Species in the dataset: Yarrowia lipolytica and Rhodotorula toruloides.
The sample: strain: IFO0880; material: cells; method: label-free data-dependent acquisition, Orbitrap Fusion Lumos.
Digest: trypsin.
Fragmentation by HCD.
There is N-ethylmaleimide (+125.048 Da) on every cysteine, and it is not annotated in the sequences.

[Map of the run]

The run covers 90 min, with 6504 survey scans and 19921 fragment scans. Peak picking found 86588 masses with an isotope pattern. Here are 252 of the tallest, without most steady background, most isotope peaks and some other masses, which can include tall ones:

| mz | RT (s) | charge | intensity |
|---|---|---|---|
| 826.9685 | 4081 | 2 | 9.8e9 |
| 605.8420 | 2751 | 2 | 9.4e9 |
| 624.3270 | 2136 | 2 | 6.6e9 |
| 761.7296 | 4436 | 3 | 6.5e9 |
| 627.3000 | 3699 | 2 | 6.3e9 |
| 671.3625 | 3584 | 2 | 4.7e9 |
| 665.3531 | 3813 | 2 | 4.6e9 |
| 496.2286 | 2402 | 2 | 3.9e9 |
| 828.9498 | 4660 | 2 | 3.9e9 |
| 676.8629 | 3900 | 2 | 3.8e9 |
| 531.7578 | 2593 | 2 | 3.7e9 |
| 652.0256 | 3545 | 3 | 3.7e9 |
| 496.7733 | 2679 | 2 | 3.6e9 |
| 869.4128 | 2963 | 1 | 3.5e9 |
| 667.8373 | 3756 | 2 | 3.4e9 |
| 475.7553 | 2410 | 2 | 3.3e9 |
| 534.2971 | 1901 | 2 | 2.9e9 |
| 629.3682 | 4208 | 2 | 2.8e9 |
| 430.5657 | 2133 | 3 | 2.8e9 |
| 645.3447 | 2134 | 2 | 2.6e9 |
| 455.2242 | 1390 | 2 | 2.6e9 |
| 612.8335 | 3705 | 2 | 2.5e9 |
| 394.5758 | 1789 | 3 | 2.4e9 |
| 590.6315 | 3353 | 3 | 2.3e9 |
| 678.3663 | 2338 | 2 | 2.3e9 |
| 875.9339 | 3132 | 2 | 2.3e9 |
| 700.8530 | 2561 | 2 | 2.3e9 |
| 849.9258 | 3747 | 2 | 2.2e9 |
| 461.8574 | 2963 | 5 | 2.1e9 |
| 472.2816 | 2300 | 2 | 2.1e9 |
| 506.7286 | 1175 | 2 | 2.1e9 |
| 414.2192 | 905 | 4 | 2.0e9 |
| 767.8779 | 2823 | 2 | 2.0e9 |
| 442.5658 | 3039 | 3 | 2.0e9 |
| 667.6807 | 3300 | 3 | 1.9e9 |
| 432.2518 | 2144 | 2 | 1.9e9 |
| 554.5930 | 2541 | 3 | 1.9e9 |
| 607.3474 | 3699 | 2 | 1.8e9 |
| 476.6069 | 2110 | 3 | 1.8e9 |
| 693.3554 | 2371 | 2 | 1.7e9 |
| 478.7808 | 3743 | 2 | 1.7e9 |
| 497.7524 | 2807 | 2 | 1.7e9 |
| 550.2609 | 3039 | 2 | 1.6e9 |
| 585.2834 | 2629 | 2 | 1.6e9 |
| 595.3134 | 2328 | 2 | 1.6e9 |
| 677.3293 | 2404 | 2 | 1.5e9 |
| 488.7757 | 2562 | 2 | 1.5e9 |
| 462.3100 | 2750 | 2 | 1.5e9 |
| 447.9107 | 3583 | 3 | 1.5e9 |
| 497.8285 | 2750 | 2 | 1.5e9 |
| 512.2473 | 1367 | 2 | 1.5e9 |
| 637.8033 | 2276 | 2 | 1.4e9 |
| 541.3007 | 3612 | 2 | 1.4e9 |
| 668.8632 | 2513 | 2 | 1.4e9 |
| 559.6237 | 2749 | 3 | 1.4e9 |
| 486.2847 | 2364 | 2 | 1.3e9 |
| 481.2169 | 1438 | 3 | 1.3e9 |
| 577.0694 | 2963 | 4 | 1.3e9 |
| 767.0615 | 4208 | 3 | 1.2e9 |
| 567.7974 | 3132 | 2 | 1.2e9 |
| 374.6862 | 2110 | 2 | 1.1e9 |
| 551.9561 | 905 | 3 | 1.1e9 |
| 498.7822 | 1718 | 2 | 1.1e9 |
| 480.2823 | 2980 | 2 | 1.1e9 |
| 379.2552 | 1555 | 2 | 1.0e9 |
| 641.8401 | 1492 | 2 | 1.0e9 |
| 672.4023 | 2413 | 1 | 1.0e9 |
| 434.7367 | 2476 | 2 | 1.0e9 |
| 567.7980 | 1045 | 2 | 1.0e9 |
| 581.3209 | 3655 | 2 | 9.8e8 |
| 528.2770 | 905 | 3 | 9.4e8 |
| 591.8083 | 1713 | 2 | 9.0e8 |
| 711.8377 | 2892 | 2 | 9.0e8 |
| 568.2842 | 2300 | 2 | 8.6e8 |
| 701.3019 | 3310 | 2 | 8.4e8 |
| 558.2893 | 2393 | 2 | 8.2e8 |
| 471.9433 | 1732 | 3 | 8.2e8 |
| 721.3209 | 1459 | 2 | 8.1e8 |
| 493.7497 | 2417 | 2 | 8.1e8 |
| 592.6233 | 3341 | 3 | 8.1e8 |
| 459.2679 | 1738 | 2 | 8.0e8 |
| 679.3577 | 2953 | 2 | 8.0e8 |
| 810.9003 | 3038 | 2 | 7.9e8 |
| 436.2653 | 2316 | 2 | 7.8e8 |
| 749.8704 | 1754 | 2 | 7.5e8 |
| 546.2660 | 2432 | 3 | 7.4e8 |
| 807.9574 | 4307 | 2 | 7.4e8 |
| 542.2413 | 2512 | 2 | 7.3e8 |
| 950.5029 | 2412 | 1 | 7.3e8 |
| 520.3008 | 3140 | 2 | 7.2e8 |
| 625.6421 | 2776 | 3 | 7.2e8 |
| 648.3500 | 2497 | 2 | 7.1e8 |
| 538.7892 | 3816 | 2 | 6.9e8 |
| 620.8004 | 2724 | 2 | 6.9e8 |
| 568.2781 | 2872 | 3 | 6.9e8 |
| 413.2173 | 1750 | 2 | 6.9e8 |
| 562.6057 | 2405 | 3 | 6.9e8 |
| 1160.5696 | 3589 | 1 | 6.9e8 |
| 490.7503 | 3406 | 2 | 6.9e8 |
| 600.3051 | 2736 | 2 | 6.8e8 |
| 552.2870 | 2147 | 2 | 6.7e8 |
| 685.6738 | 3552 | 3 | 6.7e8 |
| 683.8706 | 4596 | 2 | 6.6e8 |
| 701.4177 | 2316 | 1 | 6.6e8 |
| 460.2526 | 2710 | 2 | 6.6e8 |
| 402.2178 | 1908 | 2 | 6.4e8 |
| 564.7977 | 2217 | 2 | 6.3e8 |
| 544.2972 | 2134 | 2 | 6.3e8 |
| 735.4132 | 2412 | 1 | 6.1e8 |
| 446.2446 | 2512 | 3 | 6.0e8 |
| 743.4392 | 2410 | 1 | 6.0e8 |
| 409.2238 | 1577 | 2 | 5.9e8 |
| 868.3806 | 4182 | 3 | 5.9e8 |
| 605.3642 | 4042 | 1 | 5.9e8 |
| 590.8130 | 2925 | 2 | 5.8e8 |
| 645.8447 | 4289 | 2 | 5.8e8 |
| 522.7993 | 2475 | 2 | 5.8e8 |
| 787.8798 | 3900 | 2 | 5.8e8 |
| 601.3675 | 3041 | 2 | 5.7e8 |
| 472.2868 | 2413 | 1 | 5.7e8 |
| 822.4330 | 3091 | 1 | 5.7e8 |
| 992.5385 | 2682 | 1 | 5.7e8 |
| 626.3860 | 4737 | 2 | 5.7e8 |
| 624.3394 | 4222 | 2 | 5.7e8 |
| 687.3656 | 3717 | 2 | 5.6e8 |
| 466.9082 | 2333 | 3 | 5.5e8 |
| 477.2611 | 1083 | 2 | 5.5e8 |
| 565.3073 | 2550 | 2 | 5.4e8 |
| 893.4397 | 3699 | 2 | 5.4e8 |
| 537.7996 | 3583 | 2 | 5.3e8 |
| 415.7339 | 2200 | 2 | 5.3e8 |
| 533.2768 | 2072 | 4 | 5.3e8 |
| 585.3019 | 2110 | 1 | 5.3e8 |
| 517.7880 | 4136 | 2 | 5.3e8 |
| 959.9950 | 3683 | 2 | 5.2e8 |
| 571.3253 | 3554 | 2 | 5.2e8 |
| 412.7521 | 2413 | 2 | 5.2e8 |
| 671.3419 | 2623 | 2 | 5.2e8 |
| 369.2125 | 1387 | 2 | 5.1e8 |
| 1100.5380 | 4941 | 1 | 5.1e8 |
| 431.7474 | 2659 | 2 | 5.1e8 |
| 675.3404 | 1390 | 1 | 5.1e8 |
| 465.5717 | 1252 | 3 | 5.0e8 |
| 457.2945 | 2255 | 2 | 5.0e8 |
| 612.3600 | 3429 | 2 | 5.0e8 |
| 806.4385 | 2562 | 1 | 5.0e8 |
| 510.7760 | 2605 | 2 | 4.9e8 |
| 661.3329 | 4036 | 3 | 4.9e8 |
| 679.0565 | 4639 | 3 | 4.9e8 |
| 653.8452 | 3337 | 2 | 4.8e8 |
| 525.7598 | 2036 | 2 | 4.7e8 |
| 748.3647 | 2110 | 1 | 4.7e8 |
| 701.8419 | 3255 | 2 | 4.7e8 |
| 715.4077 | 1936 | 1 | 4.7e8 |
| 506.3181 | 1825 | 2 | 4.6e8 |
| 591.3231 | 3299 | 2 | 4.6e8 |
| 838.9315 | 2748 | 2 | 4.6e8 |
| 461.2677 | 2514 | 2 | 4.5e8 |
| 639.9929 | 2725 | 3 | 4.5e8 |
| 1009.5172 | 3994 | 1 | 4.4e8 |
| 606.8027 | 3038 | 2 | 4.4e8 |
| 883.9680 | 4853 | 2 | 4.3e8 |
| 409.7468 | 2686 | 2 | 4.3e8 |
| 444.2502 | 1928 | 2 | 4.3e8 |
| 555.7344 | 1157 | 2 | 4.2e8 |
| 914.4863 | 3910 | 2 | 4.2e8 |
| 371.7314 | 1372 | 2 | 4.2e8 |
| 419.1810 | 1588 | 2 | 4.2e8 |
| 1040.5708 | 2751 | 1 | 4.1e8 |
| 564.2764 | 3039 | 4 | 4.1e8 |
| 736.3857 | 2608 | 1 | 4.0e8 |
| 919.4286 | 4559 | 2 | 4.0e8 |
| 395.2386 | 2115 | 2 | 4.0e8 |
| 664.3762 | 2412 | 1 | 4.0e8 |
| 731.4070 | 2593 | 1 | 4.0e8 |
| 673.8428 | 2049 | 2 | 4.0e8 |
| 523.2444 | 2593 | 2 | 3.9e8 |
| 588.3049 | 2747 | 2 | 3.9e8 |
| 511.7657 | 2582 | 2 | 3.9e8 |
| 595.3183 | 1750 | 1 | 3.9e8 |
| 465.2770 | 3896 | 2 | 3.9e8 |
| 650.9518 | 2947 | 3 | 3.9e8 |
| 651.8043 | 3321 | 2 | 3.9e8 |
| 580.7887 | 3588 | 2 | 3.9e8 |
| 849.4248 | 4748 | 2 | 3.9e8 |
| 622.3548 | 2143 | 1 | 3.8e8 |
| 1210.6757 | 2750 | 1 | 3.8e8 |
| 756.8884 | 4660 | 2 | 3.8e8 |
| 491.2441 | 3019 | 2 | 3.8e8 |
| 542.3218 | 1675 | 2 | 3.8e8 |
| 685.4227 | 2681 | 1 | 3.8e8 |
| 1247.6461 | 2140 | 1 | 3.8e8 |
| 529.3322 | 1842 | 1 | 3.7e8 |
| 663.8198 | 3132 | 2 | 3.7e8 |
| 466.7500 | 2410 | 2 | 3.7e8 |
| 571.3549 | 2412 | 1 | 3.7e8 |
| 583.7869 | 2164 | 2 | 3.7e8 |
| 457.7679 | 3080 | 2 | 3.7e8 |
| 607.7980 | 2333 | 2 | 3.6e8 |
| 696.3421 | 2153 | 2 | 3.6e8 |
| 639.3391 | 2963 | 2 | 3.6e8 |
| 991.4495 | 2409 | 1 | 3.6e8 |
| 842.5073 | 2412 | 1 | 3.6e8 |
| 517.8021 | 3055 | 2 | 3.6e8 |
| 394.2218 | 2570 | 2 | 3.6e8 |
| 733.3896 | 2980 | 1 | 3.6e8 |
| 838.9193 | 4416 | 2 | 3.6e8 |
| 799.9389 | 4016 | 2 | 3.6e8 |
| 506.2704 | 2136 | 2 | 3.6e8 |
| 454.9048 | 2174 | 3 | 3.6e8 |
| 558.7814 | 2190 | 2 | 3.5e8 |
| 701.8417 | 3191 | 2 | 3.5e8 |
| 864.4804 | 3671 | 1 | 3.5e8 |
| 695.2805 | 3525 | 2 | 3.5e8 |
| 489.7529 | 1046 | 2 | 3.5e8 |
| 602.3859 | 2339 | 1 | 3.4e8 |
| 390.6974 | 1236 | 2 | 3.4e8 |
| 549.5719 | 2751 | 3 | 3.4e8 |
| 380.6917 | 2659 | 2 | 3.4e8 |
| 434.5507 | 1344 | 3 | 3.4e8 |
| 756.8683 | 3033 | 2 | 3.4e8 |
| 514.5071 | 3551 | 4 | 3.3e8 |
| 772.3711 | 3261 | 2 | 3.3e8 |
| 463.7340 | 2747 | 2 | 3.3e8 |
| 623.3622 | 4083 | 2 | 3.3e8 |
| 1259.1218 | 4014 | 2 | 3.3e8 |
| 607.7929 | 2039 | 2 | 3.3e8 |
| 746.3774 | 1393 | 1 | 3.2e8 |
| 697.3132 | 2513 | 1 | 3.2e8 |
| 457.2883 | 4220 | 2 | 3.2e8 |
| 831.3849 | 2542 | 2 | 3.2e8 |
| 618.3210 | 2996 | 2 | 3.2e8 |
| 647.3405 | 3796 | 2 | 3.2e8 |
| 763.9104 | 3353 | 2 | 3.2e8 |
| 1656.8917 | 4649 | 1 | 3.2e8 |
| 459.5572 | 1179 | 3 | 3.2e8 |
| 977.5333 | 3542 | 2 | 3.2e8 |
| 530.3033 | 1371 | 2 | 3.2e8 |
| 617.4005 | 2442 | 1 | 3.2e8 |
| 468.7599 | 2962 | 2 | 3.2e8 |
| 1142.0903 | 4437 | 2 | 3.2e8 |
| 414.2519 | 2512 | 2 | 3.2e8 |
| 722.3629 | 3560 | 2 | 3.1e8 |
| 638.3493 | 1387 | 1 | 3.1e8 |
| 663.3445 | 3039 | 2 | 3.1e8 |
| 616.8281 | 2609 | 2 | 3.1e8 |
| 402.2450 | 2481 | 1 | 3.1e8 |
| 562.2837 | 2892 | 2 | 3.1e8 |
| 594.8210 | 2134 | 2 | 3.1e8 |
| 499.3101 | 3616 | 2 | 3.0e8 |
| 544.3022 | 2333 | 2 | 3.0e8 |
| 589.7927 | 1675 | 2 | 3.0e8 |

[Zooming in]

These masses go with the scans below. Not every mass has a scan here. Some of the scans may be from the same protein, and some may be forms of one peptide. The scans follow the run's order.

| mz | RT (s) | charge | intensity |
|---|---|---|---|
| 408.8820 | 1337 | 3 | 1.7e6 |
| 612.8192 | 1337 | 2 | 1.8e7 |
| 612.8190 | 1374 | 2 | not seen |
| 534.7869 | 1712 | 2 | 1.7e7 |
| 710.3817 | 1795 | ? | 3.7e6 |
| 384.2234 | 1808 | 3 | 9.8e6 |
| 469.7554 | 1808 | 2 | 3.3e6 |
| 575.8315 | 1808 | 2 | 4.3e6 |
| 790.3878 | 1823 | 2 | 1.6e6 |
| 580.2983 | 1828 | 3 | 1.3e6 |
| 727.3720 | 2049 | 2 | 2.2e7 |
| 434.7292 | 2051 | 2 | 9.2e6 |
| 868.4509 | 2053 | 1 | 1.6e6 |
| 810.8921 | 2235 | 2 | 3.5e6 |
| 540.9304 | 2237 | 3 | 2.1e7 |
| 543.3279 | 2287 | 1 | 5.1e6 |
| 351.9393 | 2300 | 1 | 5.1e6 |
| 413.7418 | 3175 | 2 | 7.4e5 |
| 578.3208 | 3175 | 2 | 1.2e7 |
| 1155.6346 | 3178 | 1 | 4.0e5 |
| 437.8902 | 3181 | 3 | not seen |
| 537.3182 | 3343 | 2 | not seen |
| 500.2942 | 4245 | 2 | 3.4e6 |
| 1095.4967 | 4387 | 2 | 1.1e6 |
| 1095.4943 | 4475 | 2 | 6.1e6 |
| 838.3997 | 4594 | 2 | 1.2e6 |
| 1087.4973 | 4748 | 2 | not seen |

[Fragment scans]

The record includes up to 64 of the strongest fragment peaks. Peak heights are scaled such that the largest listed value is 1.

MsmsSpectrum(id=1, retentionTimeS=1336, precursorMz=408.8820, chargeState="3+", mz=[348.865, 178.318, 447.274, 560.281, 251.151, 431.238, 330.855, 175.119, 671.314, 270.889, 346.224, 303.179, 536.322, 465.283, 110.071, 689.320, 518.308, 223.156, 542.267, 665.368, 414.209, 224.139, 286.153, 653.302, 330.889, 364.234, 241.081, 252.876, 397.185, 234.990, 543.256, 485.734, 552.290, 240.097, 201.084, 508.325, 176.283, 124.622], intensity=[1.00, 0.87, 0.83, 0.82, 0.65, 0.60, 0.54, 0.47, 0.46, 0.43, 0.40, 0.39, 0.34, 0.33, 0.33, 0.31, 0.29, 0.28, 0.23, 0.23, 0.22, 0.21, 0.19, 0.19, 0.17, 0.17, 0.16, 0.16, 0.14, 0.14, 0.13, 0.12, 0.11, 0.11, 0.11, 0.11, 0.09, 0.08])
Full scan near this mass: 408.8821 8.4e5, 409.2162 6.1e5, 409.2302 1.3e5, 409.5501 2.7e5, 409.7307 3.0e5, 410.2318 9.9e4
First choice: HLLTAEEQQR
Estimated probability: 99%
Other contenders: none found
Peak identities: 110.071 imm H | 175.119 y1 | 223.156 a2 | 224.139 b4-H2O++ | 251.151 b2 | 286.153 y2-NH3 | 303.179 y2 | 346.224 b3-H2O | 364.234 b3 | 414.209 y3-NH3 | 431.238 y3 | 447.274 b4-H2O | 465.283 b4 | 508.325 a5 | 518.308 b5-H2O | 536.322 b5 | 542.267 y4-H2O | 543.256 y4-NH3 | 560.281 y4 | 665.368 b6 | 671.314 y5-H2O | 689.320 y5

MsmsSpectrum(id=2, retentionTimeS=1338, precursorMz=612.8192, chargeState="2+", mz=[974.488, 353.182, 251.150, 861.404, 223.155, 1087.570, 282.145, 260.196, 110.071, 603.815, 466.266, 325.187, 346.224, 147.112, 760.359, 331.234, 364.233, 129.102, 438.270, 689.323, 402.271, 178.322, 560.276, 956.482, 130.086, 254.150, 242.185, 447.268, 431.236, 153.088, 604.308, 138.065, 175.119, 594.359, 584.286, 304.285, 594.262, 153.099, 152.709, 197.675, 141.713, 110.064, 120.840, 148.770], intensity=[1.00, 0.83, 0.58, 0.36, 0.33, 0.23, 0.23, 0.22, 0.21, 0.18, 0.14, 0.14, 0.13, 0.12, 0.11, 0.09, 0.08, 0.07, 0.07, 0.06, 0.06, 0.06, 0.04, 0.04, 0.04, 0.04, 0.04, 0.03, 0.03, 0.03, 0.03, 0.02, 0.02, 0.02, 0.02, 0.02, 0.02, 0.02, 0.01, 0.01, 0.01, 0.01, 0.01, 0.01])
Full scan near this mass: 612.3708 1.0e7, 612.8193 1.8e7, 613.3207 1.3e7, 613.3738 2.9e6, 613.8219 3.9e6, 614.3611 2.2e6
Same neutral mass as scan 1, at another charge and at about the same time. Recurring here: that scan's b2, b3, y1, y3, y4 and y5.
First choice: HLLTAEEQQR
Estimated probability: 99%
Other contenders: none found
Peak identities: 110.071 imm H | 175.119 y1 | 223.155 a2 | 251.150 b2 | 346.224 b3-H2O | 364.233 b3 | 431.236 y3 | 447.268 b4-H2O | 560.276 y4 | 603.815 precursor-H2O++ | 604.308 precursor-NH3++ | 689.323 y5 | 760.359 y6 | 861.404 y7 | 956.482 y8-H2O | 974.488 y8 | 1087.570 y9

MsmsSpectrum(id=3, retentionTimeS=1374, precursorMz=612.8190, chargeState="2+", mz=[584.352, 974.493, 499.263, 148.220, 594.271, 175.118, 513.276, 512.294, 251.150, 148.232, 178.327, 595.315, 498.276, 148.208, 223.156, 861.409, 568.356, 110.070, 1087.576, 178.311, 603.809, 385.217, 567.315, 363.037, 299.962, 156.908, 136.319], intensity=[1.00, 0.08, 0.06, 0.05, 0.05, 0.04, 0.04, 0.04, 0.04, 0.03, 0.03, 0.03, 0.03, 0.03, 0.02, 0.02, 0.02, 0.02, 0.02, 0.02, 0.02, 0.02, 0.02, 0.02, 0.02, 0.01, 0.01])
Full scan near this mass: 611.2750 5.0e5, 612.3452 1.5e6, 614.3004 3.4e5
The same precursor as scan 2. The peaks in common include scan 2's b2, y1, y7, y8 and y9.
First choice: HLLTAEEQQR
Estimated probability: 90%
Other contenders: none found
Peak identities: 110.070 imm H | 175.118 y1 | 223.156 a2 | 251.150 b2 | 603.809 precursor-H2O++ | 861.409 y7 | 974.493 y8 | 1087.576 y9

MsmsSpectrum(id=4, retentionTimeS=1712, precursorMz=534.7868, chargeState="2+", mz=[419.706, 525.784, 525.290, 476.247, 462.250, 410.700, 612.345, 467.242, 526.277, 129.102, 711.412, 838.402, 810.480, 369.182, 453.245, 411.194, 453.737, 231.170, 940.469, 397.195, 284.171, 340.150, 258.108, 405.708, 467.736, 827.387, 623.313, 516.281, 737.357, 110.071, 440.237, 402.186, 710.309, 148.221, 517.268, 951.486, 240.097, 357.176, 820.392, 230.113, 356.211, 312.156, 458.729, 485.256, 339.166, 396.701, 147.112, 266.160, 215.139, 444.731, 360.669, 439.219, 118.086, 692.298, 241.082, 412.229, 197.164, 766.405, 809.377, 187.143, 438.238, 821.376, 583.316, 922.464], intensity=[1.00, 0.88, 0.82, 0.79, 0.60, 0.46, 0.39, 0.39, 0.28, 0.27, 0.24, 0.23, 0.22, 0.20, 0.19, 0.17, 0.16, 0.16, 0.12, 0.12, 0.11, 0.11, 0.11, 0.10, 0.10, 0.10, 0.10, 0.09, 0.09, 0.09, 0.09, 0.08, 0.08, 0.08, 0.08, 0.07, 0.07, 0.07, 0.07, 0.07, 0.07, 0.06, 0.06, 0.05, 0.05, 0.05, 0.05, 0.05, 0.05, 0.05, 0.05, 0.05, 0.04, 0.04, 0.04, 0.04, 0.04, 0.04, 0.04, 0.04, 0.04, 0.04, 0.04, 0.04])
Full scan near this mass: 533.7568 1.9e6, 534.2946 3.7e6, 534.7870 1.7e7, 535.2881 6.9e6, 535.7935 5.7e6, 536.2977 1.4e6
First choice: KIEDHNTLV
Estimated probability: 99%
Other contenders: none found
Peak identities: 110.071 imm H | 118.086 y1 | 187.143 internal TL-CO | 215.139 internal TL | 231.170 y2 | 312.156 b5++ | 360.669 b6-NH3++ | 369.182 b6++ | 410.700 b7-H2O++ | 411.194 b7-NH3++ | 419.706 b7++ | 467.242 b8-H2O++ | 467.736 b8-NH3++ | 476.247 b8++ | 525.784 precursor-H2O++ | 526.277 precursor-NH3++ | 583.316 y5 | 623.313 b5 | 737.357 b6 | 809.377 y7-H2O | 820.392 b7-H2O | 821.376 b7-NH3 | 827.387 y7 | 838.402 b7 | 922.464 y8-H2O | 940.469 y8 | 951.486 b8

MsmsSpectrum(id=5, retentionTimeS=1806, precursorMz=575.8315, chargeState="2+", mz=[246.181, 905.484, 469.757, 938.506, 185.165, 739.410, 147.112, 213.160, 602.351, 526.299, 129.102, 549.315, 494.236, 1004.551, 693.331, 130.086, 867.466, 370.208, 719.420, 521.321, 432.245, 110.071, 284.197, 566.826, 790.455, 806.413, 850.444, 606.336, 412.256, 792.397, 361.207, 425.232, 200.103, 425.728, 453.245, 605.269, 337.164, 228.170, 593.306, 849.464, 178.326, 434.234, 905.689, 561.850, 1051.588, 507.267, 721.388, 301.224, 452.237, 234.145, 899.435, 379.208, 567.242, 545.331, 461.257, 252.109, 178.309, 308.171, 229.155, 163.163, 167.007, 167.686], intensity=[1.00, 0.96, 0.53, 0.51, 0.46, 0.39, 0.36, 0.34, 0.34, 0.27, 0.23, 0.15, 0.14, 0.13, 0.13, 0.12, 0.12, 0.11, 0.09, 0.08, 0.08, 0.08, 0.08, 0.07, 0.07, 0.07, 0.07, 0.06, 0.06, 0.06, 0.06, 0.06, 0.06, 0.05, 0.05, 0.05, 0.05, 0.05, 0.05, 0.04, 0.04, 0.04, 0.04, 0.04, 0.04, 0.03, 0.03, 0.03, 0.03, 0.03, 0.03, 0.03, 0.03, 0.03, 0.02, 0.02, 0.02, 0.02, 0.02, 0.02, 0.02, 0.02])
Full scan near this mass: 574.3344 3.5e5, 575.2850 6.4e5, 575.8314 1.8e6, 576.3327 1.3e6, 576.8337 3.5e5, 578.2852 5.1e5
First choice: VLAQHGIADVK
Estimated probability: 99%
Other contenders: none found
Peak identities: 110.071 imm H | 129.102 y1-H2O | 130.086 y1-NH3 | 147.112 y1 | 185.165 a2 | 200.103 internal AQ | 213.160 b2 | 228.170 y2-H2O | 229.155 y2-NH3 | 246.181 y2 | 284.197 b3 | 308.171 internal HGI | 337.164 internal AQH | 361.207 y3 | 370.208 y7++ | 379.208 internal HGIA | 412.256 b4 | 425.232 y8-H2O++ | 425.728 y8-NH3++ | 432.245 y4 | 434.234 y8++ | 453.245 b9++ | 469.757 y9++ | 521.321 a5 | 526.299 y10++ | 545.331 y5 | 549.315 b5 | 566.826 precursor-H2O++ | 602.351 y6 | 606.336 b6 | 719.420 b7 | 739.410 y7 | 790.455 b8 | 849.464 y8-H2O | 850.444 y8-NH3 | 867.466 y8 | 905.484 b9 | 938.506 y9 | 1004.551 b10 | 1051.588 y10

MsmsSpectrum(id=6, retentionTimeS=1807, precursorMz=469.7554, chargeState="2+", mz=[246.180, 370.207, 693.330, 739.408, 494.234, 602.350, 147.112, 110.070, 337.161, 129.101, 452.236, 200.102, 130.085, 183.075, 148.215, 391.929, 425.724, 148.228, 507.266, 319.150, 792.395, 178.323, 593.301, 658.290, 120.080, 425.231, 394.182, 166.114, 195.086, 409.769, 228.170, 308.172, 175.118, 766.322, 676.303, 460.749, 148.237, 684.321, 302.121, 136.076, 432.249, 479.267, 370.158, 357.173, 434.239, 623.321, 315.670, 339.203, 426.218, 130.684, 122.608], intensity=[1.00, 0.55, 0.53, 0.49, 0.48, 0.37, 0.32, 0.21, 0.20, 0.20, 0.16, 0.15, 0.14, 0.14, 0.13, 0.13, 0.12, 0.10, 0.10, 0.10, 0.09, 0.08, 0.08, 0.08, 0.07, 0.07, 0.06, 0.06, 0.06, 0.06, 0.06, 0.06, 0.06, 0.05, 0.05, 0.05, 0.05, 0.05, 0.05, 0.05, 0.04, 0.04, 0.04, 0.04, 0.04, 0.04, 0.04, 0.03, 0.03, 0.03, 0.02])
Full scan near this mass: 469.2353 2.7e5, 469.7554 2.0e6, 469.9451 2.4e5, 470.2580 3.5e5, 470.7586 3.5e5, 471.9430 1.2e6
Against scan 5, the neutral mass is about 212.15 Da lighter. The two peak together, so the shorter may have broken off the longer in the ion source. Shared peaks include scan 5's y1, y2, y4, y6, y7, y7++ and y8++. Moved by the same mass: that scan's b4 to 200.102 (b2 here), b5 to 337.161 (b3 here), b6 to 394.182 (b4 here), b7 to 507.266 (b5 here), b9 to 693.330 (b7 here).
First choice: AQHGIADVK
Estimated probability: 99%
Other contenders: none found
Peak identities: 110.070 imm H | 129.101 y1-H2O | 130.085 y1-NH3 | 147.112 y1 | 183.075 b2-NH3 | 195.086 internal HG | 200.102 b2 | 228.170 y2-H2O | 246.180 y2 | 308.172 internal HGI | 319.150 b3-H2O | 337.161 b3 | 370.207 y7++ | 394.182 b4 | 425.231 y8-H2O++ | 425.724 y8-NH3++ | 432.249 y4 | 434.239 y8++ | 460.749 precursor-H2O++ | 479.267 a5 | 507.266 b5 | 602.350 y6 | 676.303 b7-NH3 | 693.330 b7 | 739.408 y7 | 792.395 b8

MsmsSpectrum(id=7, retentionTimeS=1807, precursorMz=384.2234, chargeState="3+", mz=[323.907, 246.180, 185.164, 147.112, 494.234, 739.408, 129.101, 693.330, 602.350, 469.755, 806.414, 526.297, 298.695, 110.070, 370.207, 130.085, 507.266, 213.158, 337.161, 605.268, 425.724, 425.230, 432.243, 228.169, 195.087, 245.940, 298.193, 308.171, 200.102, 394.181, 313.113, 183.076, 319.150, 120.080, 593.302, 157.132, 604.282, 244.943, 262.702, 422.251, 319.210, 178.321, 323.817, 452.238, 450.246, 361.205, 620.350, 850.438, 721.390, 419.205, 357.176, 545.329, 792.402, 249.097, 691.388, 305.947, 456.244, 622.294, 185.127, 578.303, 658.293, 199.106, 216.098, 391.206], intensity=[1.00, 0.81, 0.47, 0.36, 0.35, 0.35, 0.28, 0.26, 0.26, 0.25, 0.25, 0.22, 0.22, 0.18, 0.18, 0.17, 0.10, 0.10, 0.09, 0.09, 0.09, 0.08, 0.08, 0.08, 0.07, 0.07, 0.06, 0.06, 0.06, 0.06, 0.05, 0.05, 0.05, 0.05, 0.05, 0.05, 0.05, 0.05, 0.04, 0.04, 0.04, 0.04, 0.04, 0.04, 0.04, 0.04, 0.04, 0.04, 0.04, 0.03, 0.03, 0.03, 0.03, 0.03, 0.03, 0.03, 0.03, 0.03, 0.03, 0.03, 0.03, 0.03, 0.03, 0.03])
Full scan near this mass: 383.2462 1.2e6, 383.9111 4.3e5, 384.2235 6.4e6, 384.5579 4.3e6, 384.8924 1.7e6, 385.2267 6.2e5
Same neutral mass as scan 5, in a different charge state and at about the same time. Recurring here: that scan's y3, y4, y5, y6, y7, y7++, y9++ and y10++.
First choice: VLAQHGIADVK
Estimated probability: 99%
Other contenders: none found
Peak identities: 110.070 imm H | 129.101 y1-H2O | 130.085 y1-NH3 | 147.112 y1 | 157.132 internal LA-CO | 185.127 internal LA | 185.164 a2 | 195.087 internal HG | 200.102 internal AQ | 213.158 b2 | 228.169 y2-H2O | 246.180 y2 | 308.171 internal HGI | 337.161 internal AQH | 357.176 internal GIAD | 361.205 y3 | 370.207 y7++ | 394.181 internal AQHG | 425.230 y8-H2O++ | 425.724 y8-NH3++ | 432.243 y4 | 450.246 internal LAQH | 469.755 y9++ | 526.297 y10++ | 545.329 y5 | 602.350 y6 | 721.390 y7-H2O | 739.408 y7 | 850.438 y8-NH3

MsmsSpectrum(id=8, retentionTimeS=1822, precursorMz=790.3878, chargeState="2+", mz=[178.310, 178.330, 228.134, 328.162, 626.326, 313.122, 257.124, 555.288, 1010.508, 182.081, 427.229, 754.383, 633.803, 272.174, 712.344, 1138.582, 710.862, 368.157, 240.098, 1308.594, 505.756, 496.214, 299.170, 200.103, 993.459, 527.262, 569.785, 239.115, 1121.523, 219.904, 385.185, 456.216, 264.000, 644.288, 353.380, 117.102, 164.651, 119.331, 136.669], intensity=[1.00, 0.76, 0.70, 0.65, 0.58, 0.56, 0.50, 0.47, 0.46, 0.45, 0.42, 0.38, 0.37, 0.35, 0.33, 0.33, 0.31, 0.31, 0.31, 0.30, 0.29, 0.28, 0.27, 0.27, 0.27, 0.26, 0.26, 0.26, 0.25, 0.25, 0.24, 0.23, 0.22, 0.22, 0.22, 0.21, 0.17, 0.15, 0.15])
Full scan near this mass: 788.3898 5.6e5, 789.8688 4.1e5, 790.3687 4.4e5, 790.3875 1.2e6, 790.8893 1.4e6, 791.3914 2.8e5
First choice: not identified

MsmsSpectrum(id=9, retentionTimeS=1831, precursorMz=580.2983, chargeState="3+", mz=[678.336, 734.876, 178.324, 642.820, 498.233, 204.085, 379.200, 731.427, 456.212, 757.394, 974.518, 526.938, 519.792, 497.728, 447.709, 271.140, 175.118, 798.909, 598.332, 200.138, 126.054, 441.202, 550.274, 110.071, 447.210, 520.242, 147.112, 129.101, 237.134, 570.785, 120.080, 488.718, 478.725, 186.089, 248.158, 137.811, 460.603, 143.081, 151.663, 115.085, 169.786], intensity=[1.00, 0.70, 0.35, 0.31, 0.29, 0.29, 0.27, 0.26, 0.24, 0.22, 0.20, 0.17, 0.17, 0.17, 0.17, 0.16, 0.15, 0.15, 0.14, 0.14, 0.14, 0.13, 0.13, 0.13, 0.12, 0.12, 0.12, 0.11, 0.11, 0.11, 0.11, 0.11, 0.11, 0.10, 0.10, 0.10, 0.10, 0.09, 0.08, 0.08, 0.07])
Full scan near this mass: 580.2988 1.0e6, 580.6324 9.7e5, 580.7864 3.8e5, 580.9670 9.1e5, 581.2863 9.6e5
First choice: AAQLAGQVQDPAERER
Estimated probability: 90%
Other contenders: none found
Peak identities: 115.085 a2 | 143.081 b2 | 175.118 y1 | 186.089 internal GQ | 271.140 b3 | 379.200 y6++ | 550.274 y9++ | 642.820 y11++ | 678.336 y12++ | 734.876 y13++ | 757.394 y6 | 798.909 y14++

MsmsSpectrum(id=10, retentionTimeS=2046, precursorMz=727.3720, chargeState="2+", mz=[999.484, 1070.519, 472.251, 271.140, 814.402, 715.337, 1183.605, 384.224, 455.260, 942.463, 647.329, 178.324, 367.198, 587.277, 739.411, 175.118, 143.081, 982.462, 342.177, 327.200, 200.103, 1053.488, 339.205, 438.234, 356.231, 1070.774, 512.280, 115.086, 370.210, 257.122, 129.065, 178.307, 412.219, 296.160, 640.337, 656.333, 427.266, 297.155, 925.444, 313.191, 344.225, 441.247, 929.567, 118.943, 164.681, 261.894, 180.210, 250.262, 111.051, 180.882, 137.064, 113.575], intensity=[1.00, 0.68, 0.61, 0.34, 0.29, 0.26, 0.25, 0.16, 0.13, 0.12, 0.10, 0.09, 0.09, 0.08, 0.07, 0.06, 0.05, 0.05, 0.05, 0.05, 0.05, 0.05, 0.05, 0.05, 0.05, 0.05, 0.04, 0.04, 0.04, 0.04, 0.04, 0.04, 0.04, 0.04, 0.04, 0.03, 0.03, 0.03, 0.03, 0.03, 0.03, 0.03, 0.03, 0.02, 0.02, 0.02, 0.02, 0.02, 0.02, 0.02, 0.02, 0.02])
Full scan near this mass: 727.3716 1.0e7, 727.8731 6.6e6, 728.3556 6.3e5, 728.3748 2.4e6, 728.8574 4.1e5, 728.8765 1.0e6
Compared with scan 9, the neutral mass is about 285.14 Da lighter. Recurring here: that scan's b2, b3 and y1. Shifted by that mass, divided by the ion's charge: scan 9's y6 to 472.251 (y4 here), y14++ to 656.333 (y12++ here).
First choice: AAQLAGQVQDPAER
Estimated probability: 99%
Other contenders: none found
Peak identities: 115.086 a2 | 129.065 internal AG | 143.081 b2 | 175.118 y1 | 200.103 internal AQ | 257.122 internal AGQ | 271.140 b3 | 356.231 a4 | 367.198 b4-NH3 | 370.210 internal QLAG | 384.224 b4 | 427.266 a5 | 438.234 b5-NH3 | 455.260 b5 | 472.251 y4 | 512.280 b6 | 587.277 y5 | 640.337 b7 | 647.329 y12-H2O++ | 656.333 y12++ | 715.337 y6 | 739.411 b8 | 814.402 y7 | 942.463 y8 | 982.462 y9-NH3 | 999.484 y9 | 1053.488 y10-NH3 | 1070.519 y10 | 1183.605 y11

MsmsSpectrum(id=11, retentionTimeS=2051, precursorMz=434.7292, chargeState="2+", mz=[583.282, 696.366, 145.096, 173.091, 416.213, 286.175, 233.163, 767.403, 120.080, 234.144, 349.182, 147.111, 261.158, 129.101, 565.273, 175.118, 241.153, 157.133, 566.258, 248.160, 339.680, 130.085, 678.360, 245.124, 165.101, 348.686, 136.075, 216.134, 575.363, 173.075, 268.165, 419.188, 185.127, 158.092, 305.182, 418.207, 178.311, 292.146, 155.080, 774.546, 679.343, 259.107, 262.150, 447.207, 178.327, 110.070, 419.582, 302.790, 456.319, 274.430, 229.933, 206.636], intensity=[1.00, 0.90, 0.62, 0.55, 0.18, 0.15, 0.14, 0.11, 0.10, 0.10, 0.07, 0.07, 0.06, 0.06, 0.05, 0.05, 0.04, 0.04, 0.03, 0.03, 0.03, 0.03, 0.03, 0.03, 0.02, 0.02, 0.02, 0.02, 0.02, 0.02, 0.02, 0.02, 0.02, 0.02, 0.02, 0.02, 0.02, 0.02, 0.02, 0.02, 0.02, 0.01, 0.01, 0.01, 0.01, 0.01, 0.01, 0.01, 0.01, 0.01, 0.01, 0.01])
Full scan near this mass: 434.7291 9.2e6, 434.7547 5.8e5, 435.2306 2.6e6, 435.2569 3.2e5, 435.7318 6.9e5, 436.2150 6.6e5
First choice: TALFSSSR
Estimated probability: 95%
Other contenders: none found
Peak identities: 120.080 imm F | 145.096 a2 | 155.080 b2-H2O | 157.133 internal AL-CO | 158.092 y1-NH3 | 173.091 b2 | 175.118 y1 | 185.127 internal AL | 233.163 internal LF-CO | 245.124 y2-NH3 | 261.158 internal LF | 262.150 y2 | 268.165 b3-H2O | 286.175 b3 | 292.146 y5++ | 339.680 y6-H2O++ | 348.686 y6++ | 349.182 y3 | 418.207 y4-H2O | 419.188 y4-NH3 | 565.273 y5-H2O | 566.258 y5-NH3 | 583.282 y5 | 678.360 y6-H2O | 679.343 y6-NH3 | 696.366 y6 | 767.403 y7

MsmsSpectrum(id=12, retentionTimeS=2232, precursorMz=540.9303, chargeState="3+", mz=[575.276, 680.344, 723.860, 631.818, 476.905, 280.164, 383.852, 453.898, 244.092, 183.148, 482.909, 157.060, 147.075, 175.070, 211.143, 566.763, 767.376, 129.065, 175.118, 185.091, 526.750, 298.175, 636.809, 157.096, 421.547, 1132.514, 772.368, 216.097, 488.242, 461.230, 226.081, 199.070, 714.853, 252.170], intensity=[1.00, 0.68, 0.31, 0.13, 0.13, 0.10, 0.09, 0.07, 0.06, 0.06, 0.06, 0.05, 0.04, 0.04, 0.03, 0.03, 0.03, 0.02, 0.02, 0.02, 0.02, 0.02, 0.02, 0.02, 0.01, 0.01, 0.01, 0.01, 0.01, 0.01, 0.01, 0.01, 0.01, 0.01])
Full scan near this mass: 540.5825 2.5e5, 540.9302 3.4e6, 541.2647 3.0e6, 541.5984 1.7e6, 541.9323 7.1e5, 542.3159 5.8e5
First choice: SSSPLPMYNRPSER
Estimated probability: 99%
Other contenders: none found
Peak identities: 147.075 a2 | 157.060 b2-H2O | 157.096 internal SP-CO | 175.070 b2 | 175.118 y1 | 183.148 internal PL-CO | 185.091 internal SP | 211.143 internal PL | 244.092 b3-H2O | 280.164 internal SPL-H2O | 298.175 internal SPL | 453.898 y11+++ | 461.230 y7++ | 482.909 y12+++ | 488.242 y4 | 526.750 y8++ | 566.763 y9-NH3++ | 575.276 y9++ | 631.818 y10++ | 680.344 y11++ | 714.853 y12-H2O++ | 723.860 y12++ | 767.376 y13++ | 1132.514 y9-NH3

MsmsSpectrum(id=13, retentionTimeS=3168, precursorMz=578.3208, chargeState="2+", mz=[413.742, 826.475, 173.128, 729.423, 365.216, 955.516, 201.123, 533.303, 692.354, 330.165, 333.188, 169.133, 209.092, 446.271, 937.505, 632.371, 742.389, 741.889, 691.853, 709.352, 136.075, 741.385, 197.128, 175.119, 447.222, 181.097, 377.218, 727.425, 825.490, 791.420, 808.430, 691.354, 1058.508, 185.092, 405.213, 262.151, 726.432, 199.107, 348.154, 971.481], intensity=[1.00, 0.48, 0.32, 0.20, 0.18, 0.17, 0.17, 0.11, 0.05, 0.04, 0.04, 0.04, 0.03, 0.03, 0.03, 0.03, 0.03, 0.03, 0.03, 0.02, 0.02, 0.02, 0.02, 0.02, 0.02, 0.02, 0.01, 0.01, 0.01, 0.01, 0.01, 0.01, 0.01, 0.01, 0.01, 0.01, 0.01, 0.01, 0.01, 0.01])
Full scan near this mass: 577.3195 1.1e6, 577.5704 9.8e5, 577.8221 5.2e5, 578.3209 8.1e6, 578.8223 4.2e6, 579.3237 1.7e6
First choice: SIEPPVSLASR
Estimated probability: 99%
Other contenders: none found
Peak identities: 169.133 internal PV-CO | 173.128 a2 | 175.119 y1 | 197.128 internal PV | 201.123 b2 | 262.151 y2 | 330.165 b3 | 333.188 y3 | 365.216 y7++ | 413.742 y8++ | 446.271 y4 | 533.303 y5 | 632.371 y6 | 692.354 b7-H2O | 729.423 y7 | 826.475 y8 | 937.505 y9-H2O | 955.516 y9

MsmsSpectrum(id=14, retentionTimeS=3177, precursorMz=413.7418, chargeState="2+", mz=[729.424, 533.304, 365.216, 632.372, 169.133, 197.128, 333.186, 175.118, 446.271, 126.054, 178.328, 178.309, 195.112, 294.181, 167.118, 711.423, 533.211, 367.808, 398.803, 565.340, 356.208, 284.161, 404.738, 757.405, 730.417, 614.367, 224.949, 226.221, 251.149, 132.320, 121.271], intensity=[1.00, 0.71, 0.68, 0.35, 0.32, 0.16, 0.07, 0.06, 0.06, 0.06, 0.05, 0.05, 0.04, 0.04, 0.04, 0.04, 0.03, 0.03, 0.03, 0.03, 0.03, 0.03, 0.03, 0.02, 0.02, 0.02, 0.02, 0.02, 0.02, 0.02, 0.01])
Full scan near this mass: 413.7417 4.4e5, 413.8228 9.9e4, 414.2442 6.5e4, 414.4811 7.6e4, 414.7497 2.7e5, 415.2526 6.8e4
Against scan 13, the neutral mass is about 329.16 Da lighter. The two peak together, so the shorter may have broken off the longer in the ion source. The peaks in common include that scan's y1, y3, y4, y5, y6, y7 and y7++.
First choice: PPVSLASR
Estimated probability: 99%
Other contenders: none found
Peak identities: 167.118 a2 | 169.133 internal PV-CO | 175.118 y1 | 195.112 b2 | 197.128 internal PV | 284.161 internal PVS | 294.181 b3 | 333.186 y3 | 356.208 y7-H2O++ | 365.216 y7++ | 404.738 precursor-H2O++ | 446.271 y4 | 533.304 y5 | 614.367 y6-H2O | 632.372 y6 | 729.424 y7

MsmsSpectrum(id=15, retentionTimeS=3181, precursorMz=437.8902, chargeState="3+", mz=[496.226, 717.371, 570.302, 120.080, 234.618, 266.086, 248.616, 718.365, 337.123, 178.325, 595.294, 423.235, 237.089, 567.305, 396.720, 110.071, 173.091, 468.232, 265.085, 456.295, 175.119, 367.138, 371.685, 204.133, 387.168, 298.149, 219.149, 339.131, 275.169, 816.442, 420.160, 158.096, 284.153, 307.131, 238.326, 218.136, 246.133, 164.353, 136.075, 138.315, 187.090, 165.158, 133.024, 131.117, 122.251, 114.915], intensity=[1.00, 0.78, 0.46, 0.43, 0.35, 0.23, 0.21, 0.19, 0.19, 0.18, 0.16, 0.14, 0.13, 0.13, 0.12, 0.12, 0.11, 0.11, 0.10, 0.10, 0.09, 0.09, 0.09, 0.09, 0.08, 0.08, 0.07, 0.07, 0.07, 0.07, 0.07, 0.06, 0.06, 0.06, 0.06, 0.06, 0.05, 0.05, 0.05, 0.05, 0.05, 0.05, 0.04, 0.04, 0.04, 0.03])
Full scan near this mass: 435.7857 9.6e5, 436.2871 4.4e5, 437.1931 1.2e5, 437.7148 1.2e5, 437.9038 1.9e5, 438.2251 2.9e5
First choice: DRSHVFFTFR
Estimated probability: 99%
Other contenders: none found
Peak identities: 110.071 imm H | 120.080 imm F | 175.119 y1 | 248.616 b4++ | 298.149 b5++ | 371.685 b6++ | 423.235 y3 | 468.232 a4 | 496.226 b4 | 570.302 y4 | 595.294 b5 | 717.371 y5 | 816.442 y6

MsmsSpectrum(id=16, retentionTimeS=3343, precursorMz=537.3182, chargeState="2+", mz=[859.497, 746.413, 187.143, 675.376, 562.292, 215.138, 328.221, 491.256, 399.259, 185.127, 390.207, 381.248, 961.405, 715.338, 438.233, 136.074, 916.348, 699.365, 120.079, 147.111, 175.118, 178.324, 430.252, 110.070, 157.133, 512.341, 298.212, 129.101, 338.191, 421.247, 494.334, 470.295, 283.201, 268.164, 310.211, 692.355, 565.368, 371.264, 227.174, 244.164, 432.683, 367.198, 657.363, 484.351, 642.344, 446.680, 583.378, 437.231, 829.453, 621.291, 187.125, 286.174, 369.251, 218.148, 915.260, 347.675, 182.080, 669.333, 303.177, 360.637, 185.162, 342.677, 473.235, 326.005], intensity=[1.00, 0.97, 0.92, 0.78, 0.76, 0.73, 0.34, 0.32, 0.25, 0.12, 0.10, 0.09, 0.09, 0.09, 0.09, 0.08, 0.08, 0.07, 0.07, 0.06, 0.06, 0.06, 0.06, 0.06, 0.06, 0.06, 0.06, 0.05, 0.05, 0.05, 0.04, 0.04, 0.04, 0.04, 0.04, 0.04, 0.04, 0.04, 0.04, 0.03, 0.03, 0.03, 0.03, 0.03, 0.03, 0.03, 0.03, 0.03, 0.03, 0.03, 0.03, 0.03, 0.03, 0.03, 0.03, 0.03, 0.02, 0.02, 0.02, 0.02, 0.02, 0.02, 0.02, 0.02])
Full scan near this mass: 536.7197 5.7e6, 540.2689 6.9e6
First choice: TLLALATSQR
Estimated probability: 99%
Other contenders: none found
Peak identities: 157.133 internal LA-CO | 175.118 y1 | 185.127 internal LA | 187.143 a2 | 215.138 b2 | 227.174 internal LL | 268.164 internal LAT-H2O | 286.174 internal LAT | 298.212 internal LLA | 303.177 y2 | 310.211 b3-H2O | 328.221 b3 | 338.191 y6++ | 369.251 internal LALA | 371.264 a4 | 381.248 b4-H2O | 390.207 y3 | 399.259 b4 | 421.247 y8-H2O++ | 430.252 y8++ | 484.351 a5 | 491.256 y4 | 494.334 b5-H2O | 512.341 b5 | 562.292 y5 | 565.368 b6-H2O | 583.378 b6 | 657.363 y6-H2O | 675.376 y6 | 746.413 y7 | 859.497 y8

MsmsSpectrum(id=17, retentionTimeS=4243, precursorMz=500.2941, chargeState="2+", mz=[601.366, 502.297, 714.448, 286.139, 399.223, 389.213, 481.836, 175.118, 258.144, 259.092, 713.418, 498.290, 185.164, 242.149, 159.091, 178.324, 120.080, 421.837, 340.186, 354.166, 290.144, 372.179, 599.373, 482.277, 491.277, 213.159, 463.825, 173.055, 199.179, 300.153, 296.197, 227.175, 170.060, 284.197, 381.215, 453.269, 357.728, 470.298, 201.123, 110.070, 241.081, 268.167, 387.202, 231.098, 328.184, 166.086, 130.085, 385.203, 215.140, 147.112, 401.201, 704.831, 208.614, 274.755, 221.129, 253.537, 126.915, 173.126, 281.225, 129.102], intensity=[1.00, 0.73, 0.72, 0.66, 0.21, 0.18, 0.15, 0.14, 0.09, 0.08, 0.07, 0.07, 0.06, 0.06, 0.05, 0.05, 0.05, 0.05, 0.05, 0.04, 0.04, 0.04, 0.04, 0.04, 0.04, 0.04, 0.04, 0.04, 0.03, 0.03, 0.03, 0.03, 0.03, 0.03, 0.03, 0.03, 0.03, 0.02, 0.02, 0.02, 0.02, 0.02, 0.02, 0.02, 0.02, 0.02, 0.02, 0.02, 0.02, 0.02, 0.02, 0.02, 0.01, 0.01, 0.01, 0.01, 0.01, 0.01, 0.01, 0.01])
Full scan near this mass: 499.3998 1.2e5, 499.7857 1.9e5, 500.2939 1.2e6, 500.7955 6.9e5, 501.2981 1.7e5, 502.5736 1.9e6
First choice: DGLLVIVDR
Estimated probability: 99%
Other contenders: none found
Peak identities: 173.055 b2 | 175.118 y1 | 185.164 internal LV-CO | 199.179 internal LL-CO | 213.159 internal LV | 227.175 internal LL | 258.144 a3 | 284.197 internal GLL | 286.139 b3 | 290.144 y2 | 328.184 internal IVD | 357.728 y6++ | 381.215 b4-H2O | 389.213 y3 | 399.223 b4 | 470.298 a5 | 498.290 b5 | 502.297 y4 | 601.366 y5 | 714.448 y6

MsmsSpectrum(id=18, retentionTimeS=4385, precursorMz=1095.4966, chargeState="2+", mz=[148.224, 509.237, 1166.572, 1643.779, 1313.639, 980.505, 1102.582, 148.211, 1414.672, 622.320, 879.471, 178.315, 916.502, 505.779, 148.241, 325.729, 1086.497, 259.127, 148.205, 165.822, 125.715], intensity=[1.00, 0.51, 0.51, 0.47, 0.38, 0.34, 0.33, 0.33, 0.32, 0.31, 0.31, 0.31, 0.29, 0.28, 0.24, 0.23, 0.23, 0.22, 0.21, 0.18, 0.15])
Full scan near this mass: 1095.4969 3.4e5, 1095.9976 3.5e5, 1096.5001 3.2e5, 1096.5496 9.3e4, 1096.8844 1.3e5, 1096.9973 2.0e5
First choice: MLNGMNDTFGETGSLLGGTM(+15.99)K
Estimated probability: 90%
Other contenders: none found
Peak identities: 509.237 y5 | 622.320 y6 | 879.471 y9 | 916.502 y10-CH4SO | 980.505 y10 | 1086.497 precursor-H2O++ | 1166.572 y12 | 1313.639 y13 | 1414.672 y14 | 1643.779 y16

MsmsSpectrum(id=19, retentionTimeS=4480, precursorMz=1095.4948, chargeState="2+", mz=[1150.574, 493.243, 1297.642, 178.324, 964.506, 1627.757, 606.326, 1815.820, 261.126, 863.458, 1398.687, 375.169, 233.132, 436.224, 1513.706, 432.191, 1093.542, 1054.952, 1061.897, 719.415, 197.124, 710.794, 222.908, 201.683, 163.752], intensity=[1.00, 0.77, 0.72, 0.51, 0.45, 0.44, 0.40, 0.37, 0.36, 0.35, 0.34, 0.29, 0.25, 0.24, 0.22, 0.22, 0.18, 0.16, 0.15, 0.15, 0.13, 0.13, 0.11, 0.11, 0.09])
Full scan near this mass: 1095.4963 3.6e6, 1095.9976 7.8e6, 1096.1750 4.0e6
First choice: M(+15.99)LNGMNDTFGETGSLLGGTMK
Estimated probability: 99%
Other contenders: none found
Peak identities: 233.132 a2 | 261.126 b2 | 375.169 b3 | 432.191 b4 | 436.224 y4 | 493.243 y5 | 606.326 y6 | 719.415 y7 | 863.458 y9 | 964.506 y10 | 1093.542 y11 | 1150.574 y12 | 1297.642 y13 | 1398.687 y14 | 1513.706 y15 | 1627.757 y16 | 1815.820 y18

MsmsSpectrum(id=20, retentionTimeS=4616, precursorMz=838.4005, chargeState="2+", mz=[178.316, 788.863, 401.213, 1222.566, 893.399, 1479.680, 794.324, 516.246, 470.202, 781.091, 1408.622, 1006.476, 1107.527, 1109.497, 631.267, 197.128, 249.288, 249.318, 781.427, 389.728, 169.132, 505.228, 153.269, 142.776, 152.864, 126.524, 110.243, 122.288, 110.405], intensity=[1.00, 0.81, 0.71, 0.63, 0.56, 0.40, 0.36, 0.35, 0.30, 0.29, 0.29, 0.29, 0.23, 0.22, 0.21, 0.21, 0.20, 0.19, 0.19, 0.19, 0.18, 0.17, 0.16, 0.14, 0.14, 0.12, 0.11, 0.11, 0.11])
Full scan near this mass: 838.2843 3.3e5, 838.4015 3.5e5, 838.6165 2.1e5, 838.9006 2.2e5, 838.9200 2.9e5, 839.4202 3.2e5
First choice: VPAWDTLVYDDPER
Estimated probability: 99%
Other contenders: none found
Peak identities: 169.132 a2 | 197.128 b2 | 401.213 y3 | 470.202 internal PAWD | 516.246 y4 | 631.267 y5 | 788.863 y13++ | 794.324 y6 | 893.399 y7 | 1006.476 y8 | 1107.527 y9 | 1222.566 y10 | 1408.622 y11 | 1479.680 y12

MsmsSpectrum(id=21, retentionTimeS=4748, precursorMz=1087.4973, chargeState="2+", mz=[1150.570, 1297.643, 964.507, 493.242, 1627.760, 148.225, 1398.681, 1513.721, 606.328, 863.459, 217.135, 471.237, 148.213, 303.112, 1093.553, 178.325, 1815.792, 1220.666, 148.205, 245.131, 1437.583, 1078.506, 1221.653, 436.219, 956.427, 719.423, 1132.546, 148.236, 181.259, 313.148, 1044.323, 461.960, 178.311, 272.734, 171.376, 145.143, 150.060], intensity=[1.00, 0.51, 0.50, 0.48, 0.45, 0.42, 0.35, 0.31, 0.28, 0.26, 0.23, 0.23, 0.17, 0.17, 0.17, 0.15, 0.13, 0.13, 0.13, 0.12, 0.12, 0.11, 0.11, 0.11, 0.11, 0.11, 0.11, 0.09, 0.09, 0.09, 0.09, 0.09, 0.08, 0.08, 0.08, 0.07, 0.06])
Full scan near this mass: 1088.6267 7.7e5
Compared with scan 19, this peptide measures about 15.99 Da lighter. Recurring here: scan 19's y10, y11, y12, y13, y14, y15, y16 and y18. Moved by the same mass: that scan's b2 to 245.131.
First choice: MLNGMNDTFGETGSLLGGTMK
Estimated probability: 99%
Other contenders: none found
Peak identities: 217.135 a2 | 245.131 b2 | 303.112 internal NGM | 436.219 y4 | 493.242 y5 | 606.328 y6 | 719.423 y7 | 863.459 y9 | 956.427 y19-H2O++ | 964.507 y10 | 1078.506 precursor-H2O++ | 1093.553 y11 | 1132.546 y12-H2O | 1150.570 y12 | 1297.643 y13 | 1398.681 y14 | 1437.583 b14-H2O | 1513.721 y15 | 1627.760 y16 | 1815.792 y18

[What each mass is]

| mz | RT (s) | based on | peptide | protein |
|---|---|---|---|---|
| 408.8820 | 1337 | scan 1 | HLLTAEEQQR | BY PROTMAP: gi|472582287|gb|EMS19979.1| vacuolar amino acid transporter 4 [Rhodosporidium toruloides NP11] gi|647400192|emb|CDR45461.1| RHTO0S11e00452g1_1 [Rhodosporidium toruloides] (A0A0K3CAM6) |
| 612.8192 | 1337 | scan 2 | HLLTAEEQQR | BY PROTMAP: gi|472582287|gb|EMS19979.1| vacuolar amino acid transporter 4 [Rhodosporidium toruloides NP11] gi|647400192|emb|CDR45461.1| RHTO0S11e00452g1_1 [Rhodosporidium toruloides] (A0A0K3CAM6) |
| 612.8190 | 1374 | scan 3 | HLLTAEEQQR | BY PROTMAP: gi|472582287|gb|EMS19979.1| vacuolar amino acid transporter 4 [Rhodosporidium toruloides NP11] gi|647400192|emb|CDR45461.1| RHTO0S11e00452g1_1 [Rhodosporidium toruloides] (A0A0K3CAM6) |
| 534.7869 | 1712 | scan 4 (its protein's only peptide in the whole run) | KIEDHNTLV | DNA mismatch repair protein MSH5 (A0A511KK81) (rests on one peptide) |
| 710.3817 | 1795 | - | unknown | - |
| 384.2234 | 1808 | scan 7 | VLAQHGIADVK | BY PROTMAP: gi|472582287|gb|EMS19979.1| vacuolar amino acid transporter 4 [Rhodosporidium toruloides NP11] gi|647400192|emb|CDR45461.1| RHTO0S11e00452g1_1 [Rhodosporidium toruloides] (A0A0K3CAM6) |
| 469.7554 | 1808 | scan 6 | AQHGIADVK | BY PROTMAP: gi|472582287|gb|EMS19979.1| vacuolar amino acid transporter 4 [Rhodosporidium toruloides NP11] gi|647400192|emb|CDR45461.1| RHTO0S11e00452g1_1 [Rhodosporidium toruloides] (A0A0K3CAM6) |
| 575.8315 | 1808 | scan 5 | VLAQHGIADVK | BY PROTMAP: gi|472582287|gb|EMS19979.1| vacuolar amino acid transporter 4 [Rhodosporidium toruloides NP11] gi|647400192|emb|CDR45461.1| RHTO0S11e00452g1_1 [Rhodosporidium toruloides] (A0A0K3CAM6) |
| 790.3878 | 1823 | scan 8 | unknown | - |
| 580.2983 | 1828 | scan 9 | AAQLAGQVQDPAERER | RHTO0S13e01574g1_1 (A0A061BA10) |
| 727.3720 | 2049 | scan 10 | AAQLAGQVQDPAER | RHTO0S13e01574g1_1 (A0A061BA10) |
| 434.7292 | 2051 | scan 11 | TALFSSSR | BY PROTMAP: gi|647395598|emb|CDR37148.1| RHTO0S02e11232g1_1 [Rhodosporidium toruloides] (A0A0K3CAR4) |
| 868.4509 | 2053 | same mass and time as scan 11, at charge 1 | TALFSSSR | BY PROTMAP: gi|647395598|emb|CDR37148.1| RHTO0S02e11232g1_1 [Rhodosporidium toruloides] (A0A0K3CAR4) |
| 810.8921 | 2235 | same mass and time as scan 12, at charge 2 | SSSPLPMYNRPSER | BY PROTMAP: gi|647395598|emb|CDR37148.1| RHTO0S02e11232g1_1 [Rhodosporidium toruloides] (A0A0K3CAR4) |
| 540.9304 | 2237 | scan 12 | SSSPLPMYNRPSER | BY PROTMAP: gi|647395598|emb|CDR37148.1| RHTO0S02e11232g1_1 [Rhodosporidium toruloides] (A0A0K3CAR4) |
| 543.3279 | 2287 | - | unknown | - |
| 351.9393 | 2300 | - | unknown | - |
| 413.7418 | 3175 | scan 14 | PPVSLASR | Uncharacterized protein (A0A0K3C3Q0) |
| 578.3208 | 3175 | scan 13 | SIEPPVSLASR | Uncharacterized protein (A0A0K3C3Q0) |
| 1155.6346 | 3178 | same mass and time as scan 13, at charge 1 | SIEPPVSLASR | Uncharacterized protein (A0A0K3C3Q0) |
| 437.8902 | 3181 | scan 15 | DRSHVFFTFR | Uncharacterized protein (A0A0K3C3Q0) |
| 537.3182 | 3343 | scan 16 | TLLALATSQR | Uncharacterized protein (A0A0K3C3Q0) |
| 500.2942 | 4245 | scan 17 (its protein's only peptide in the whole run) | DGLLVIVDR | Phenylacetyl-CoA ligase (A0A2T0ACC6) (rests on one peptide) |
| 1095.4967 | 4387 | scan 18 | MLNGMNDTFGETGSLLGGTM(+15.99)K | BY PROTMAP: gi|647395598|emb|CDR37148.1| RHTO0S02e11232g1_1 [Rhodosporidium toruloides] (A0A0K3CAR4) |
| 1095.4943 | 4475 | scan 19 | M(+15.99)LNGMNDTFGETGSLLGGTMK | BY PROTMAP: gi|647395598|emb|CDR37148.1| RHTO0S02e11232g1_1 [Rhodosporidium toruloides] (A0A0K3CAR4) |
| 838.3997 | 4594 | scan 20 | VPAWDTLVYDDPER | Uncharacterized protein (A0A0K3C3Q0) |
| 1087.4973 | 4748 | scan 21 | MLNGMNDTFGETGSLLGGTMK | BY PROTMAP: gi|647395598|emb|CDR37148.1| RHTO0S02e11232g1_1 [Rhodosporidium toruloides] (A0A0K3CAR4) |

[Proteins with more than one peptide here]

- Scans 1, 2, 3, 5, 6 and 7: 3 peptides of BY PROTMAP: gi|472582287|gb|EMS19979.1| vacuolar amino acid transporter 4 [Rhodosporidium toruloides NP11] gi|647400192|emb|CDR45461.1| RHTO0S11e00452g1_1 [Rhodosporidium toruloides] (FGENESH: predicted gene_3.14, A0A0K3CAM6). These scans cover residues 101-110 and 577-587 of its 815 residues.
- Scans 9 and 10: 2 peptides of RHTO0S13e01574g1_1 (RHTO0S_13e01574g, A0A061BA10). These scans cover residues 347-362 of its 416 residues.
- Scans 11, 12, 18, 19 and 21: 3 peptides of BY PROTMAP: gi|647395598|emb|CDR37148.1| RHTO0S02e11232g1_1 [Rhodosporidium toruloides] (FGENESH: predicted gene_1.97, A0A0K3CAR4). These scans cover residues 18-39 and 84-104 of its 151 residues.
- Scans 13, 14, 15, 16 and 20: 5 peptides of Uncharacterized protein (FGENESH: predicted gene_1.60, A0A0K3C3Q0). These scans cover residues 134-143, 215-228, 537-546 and 570-580 of its 1420 residues.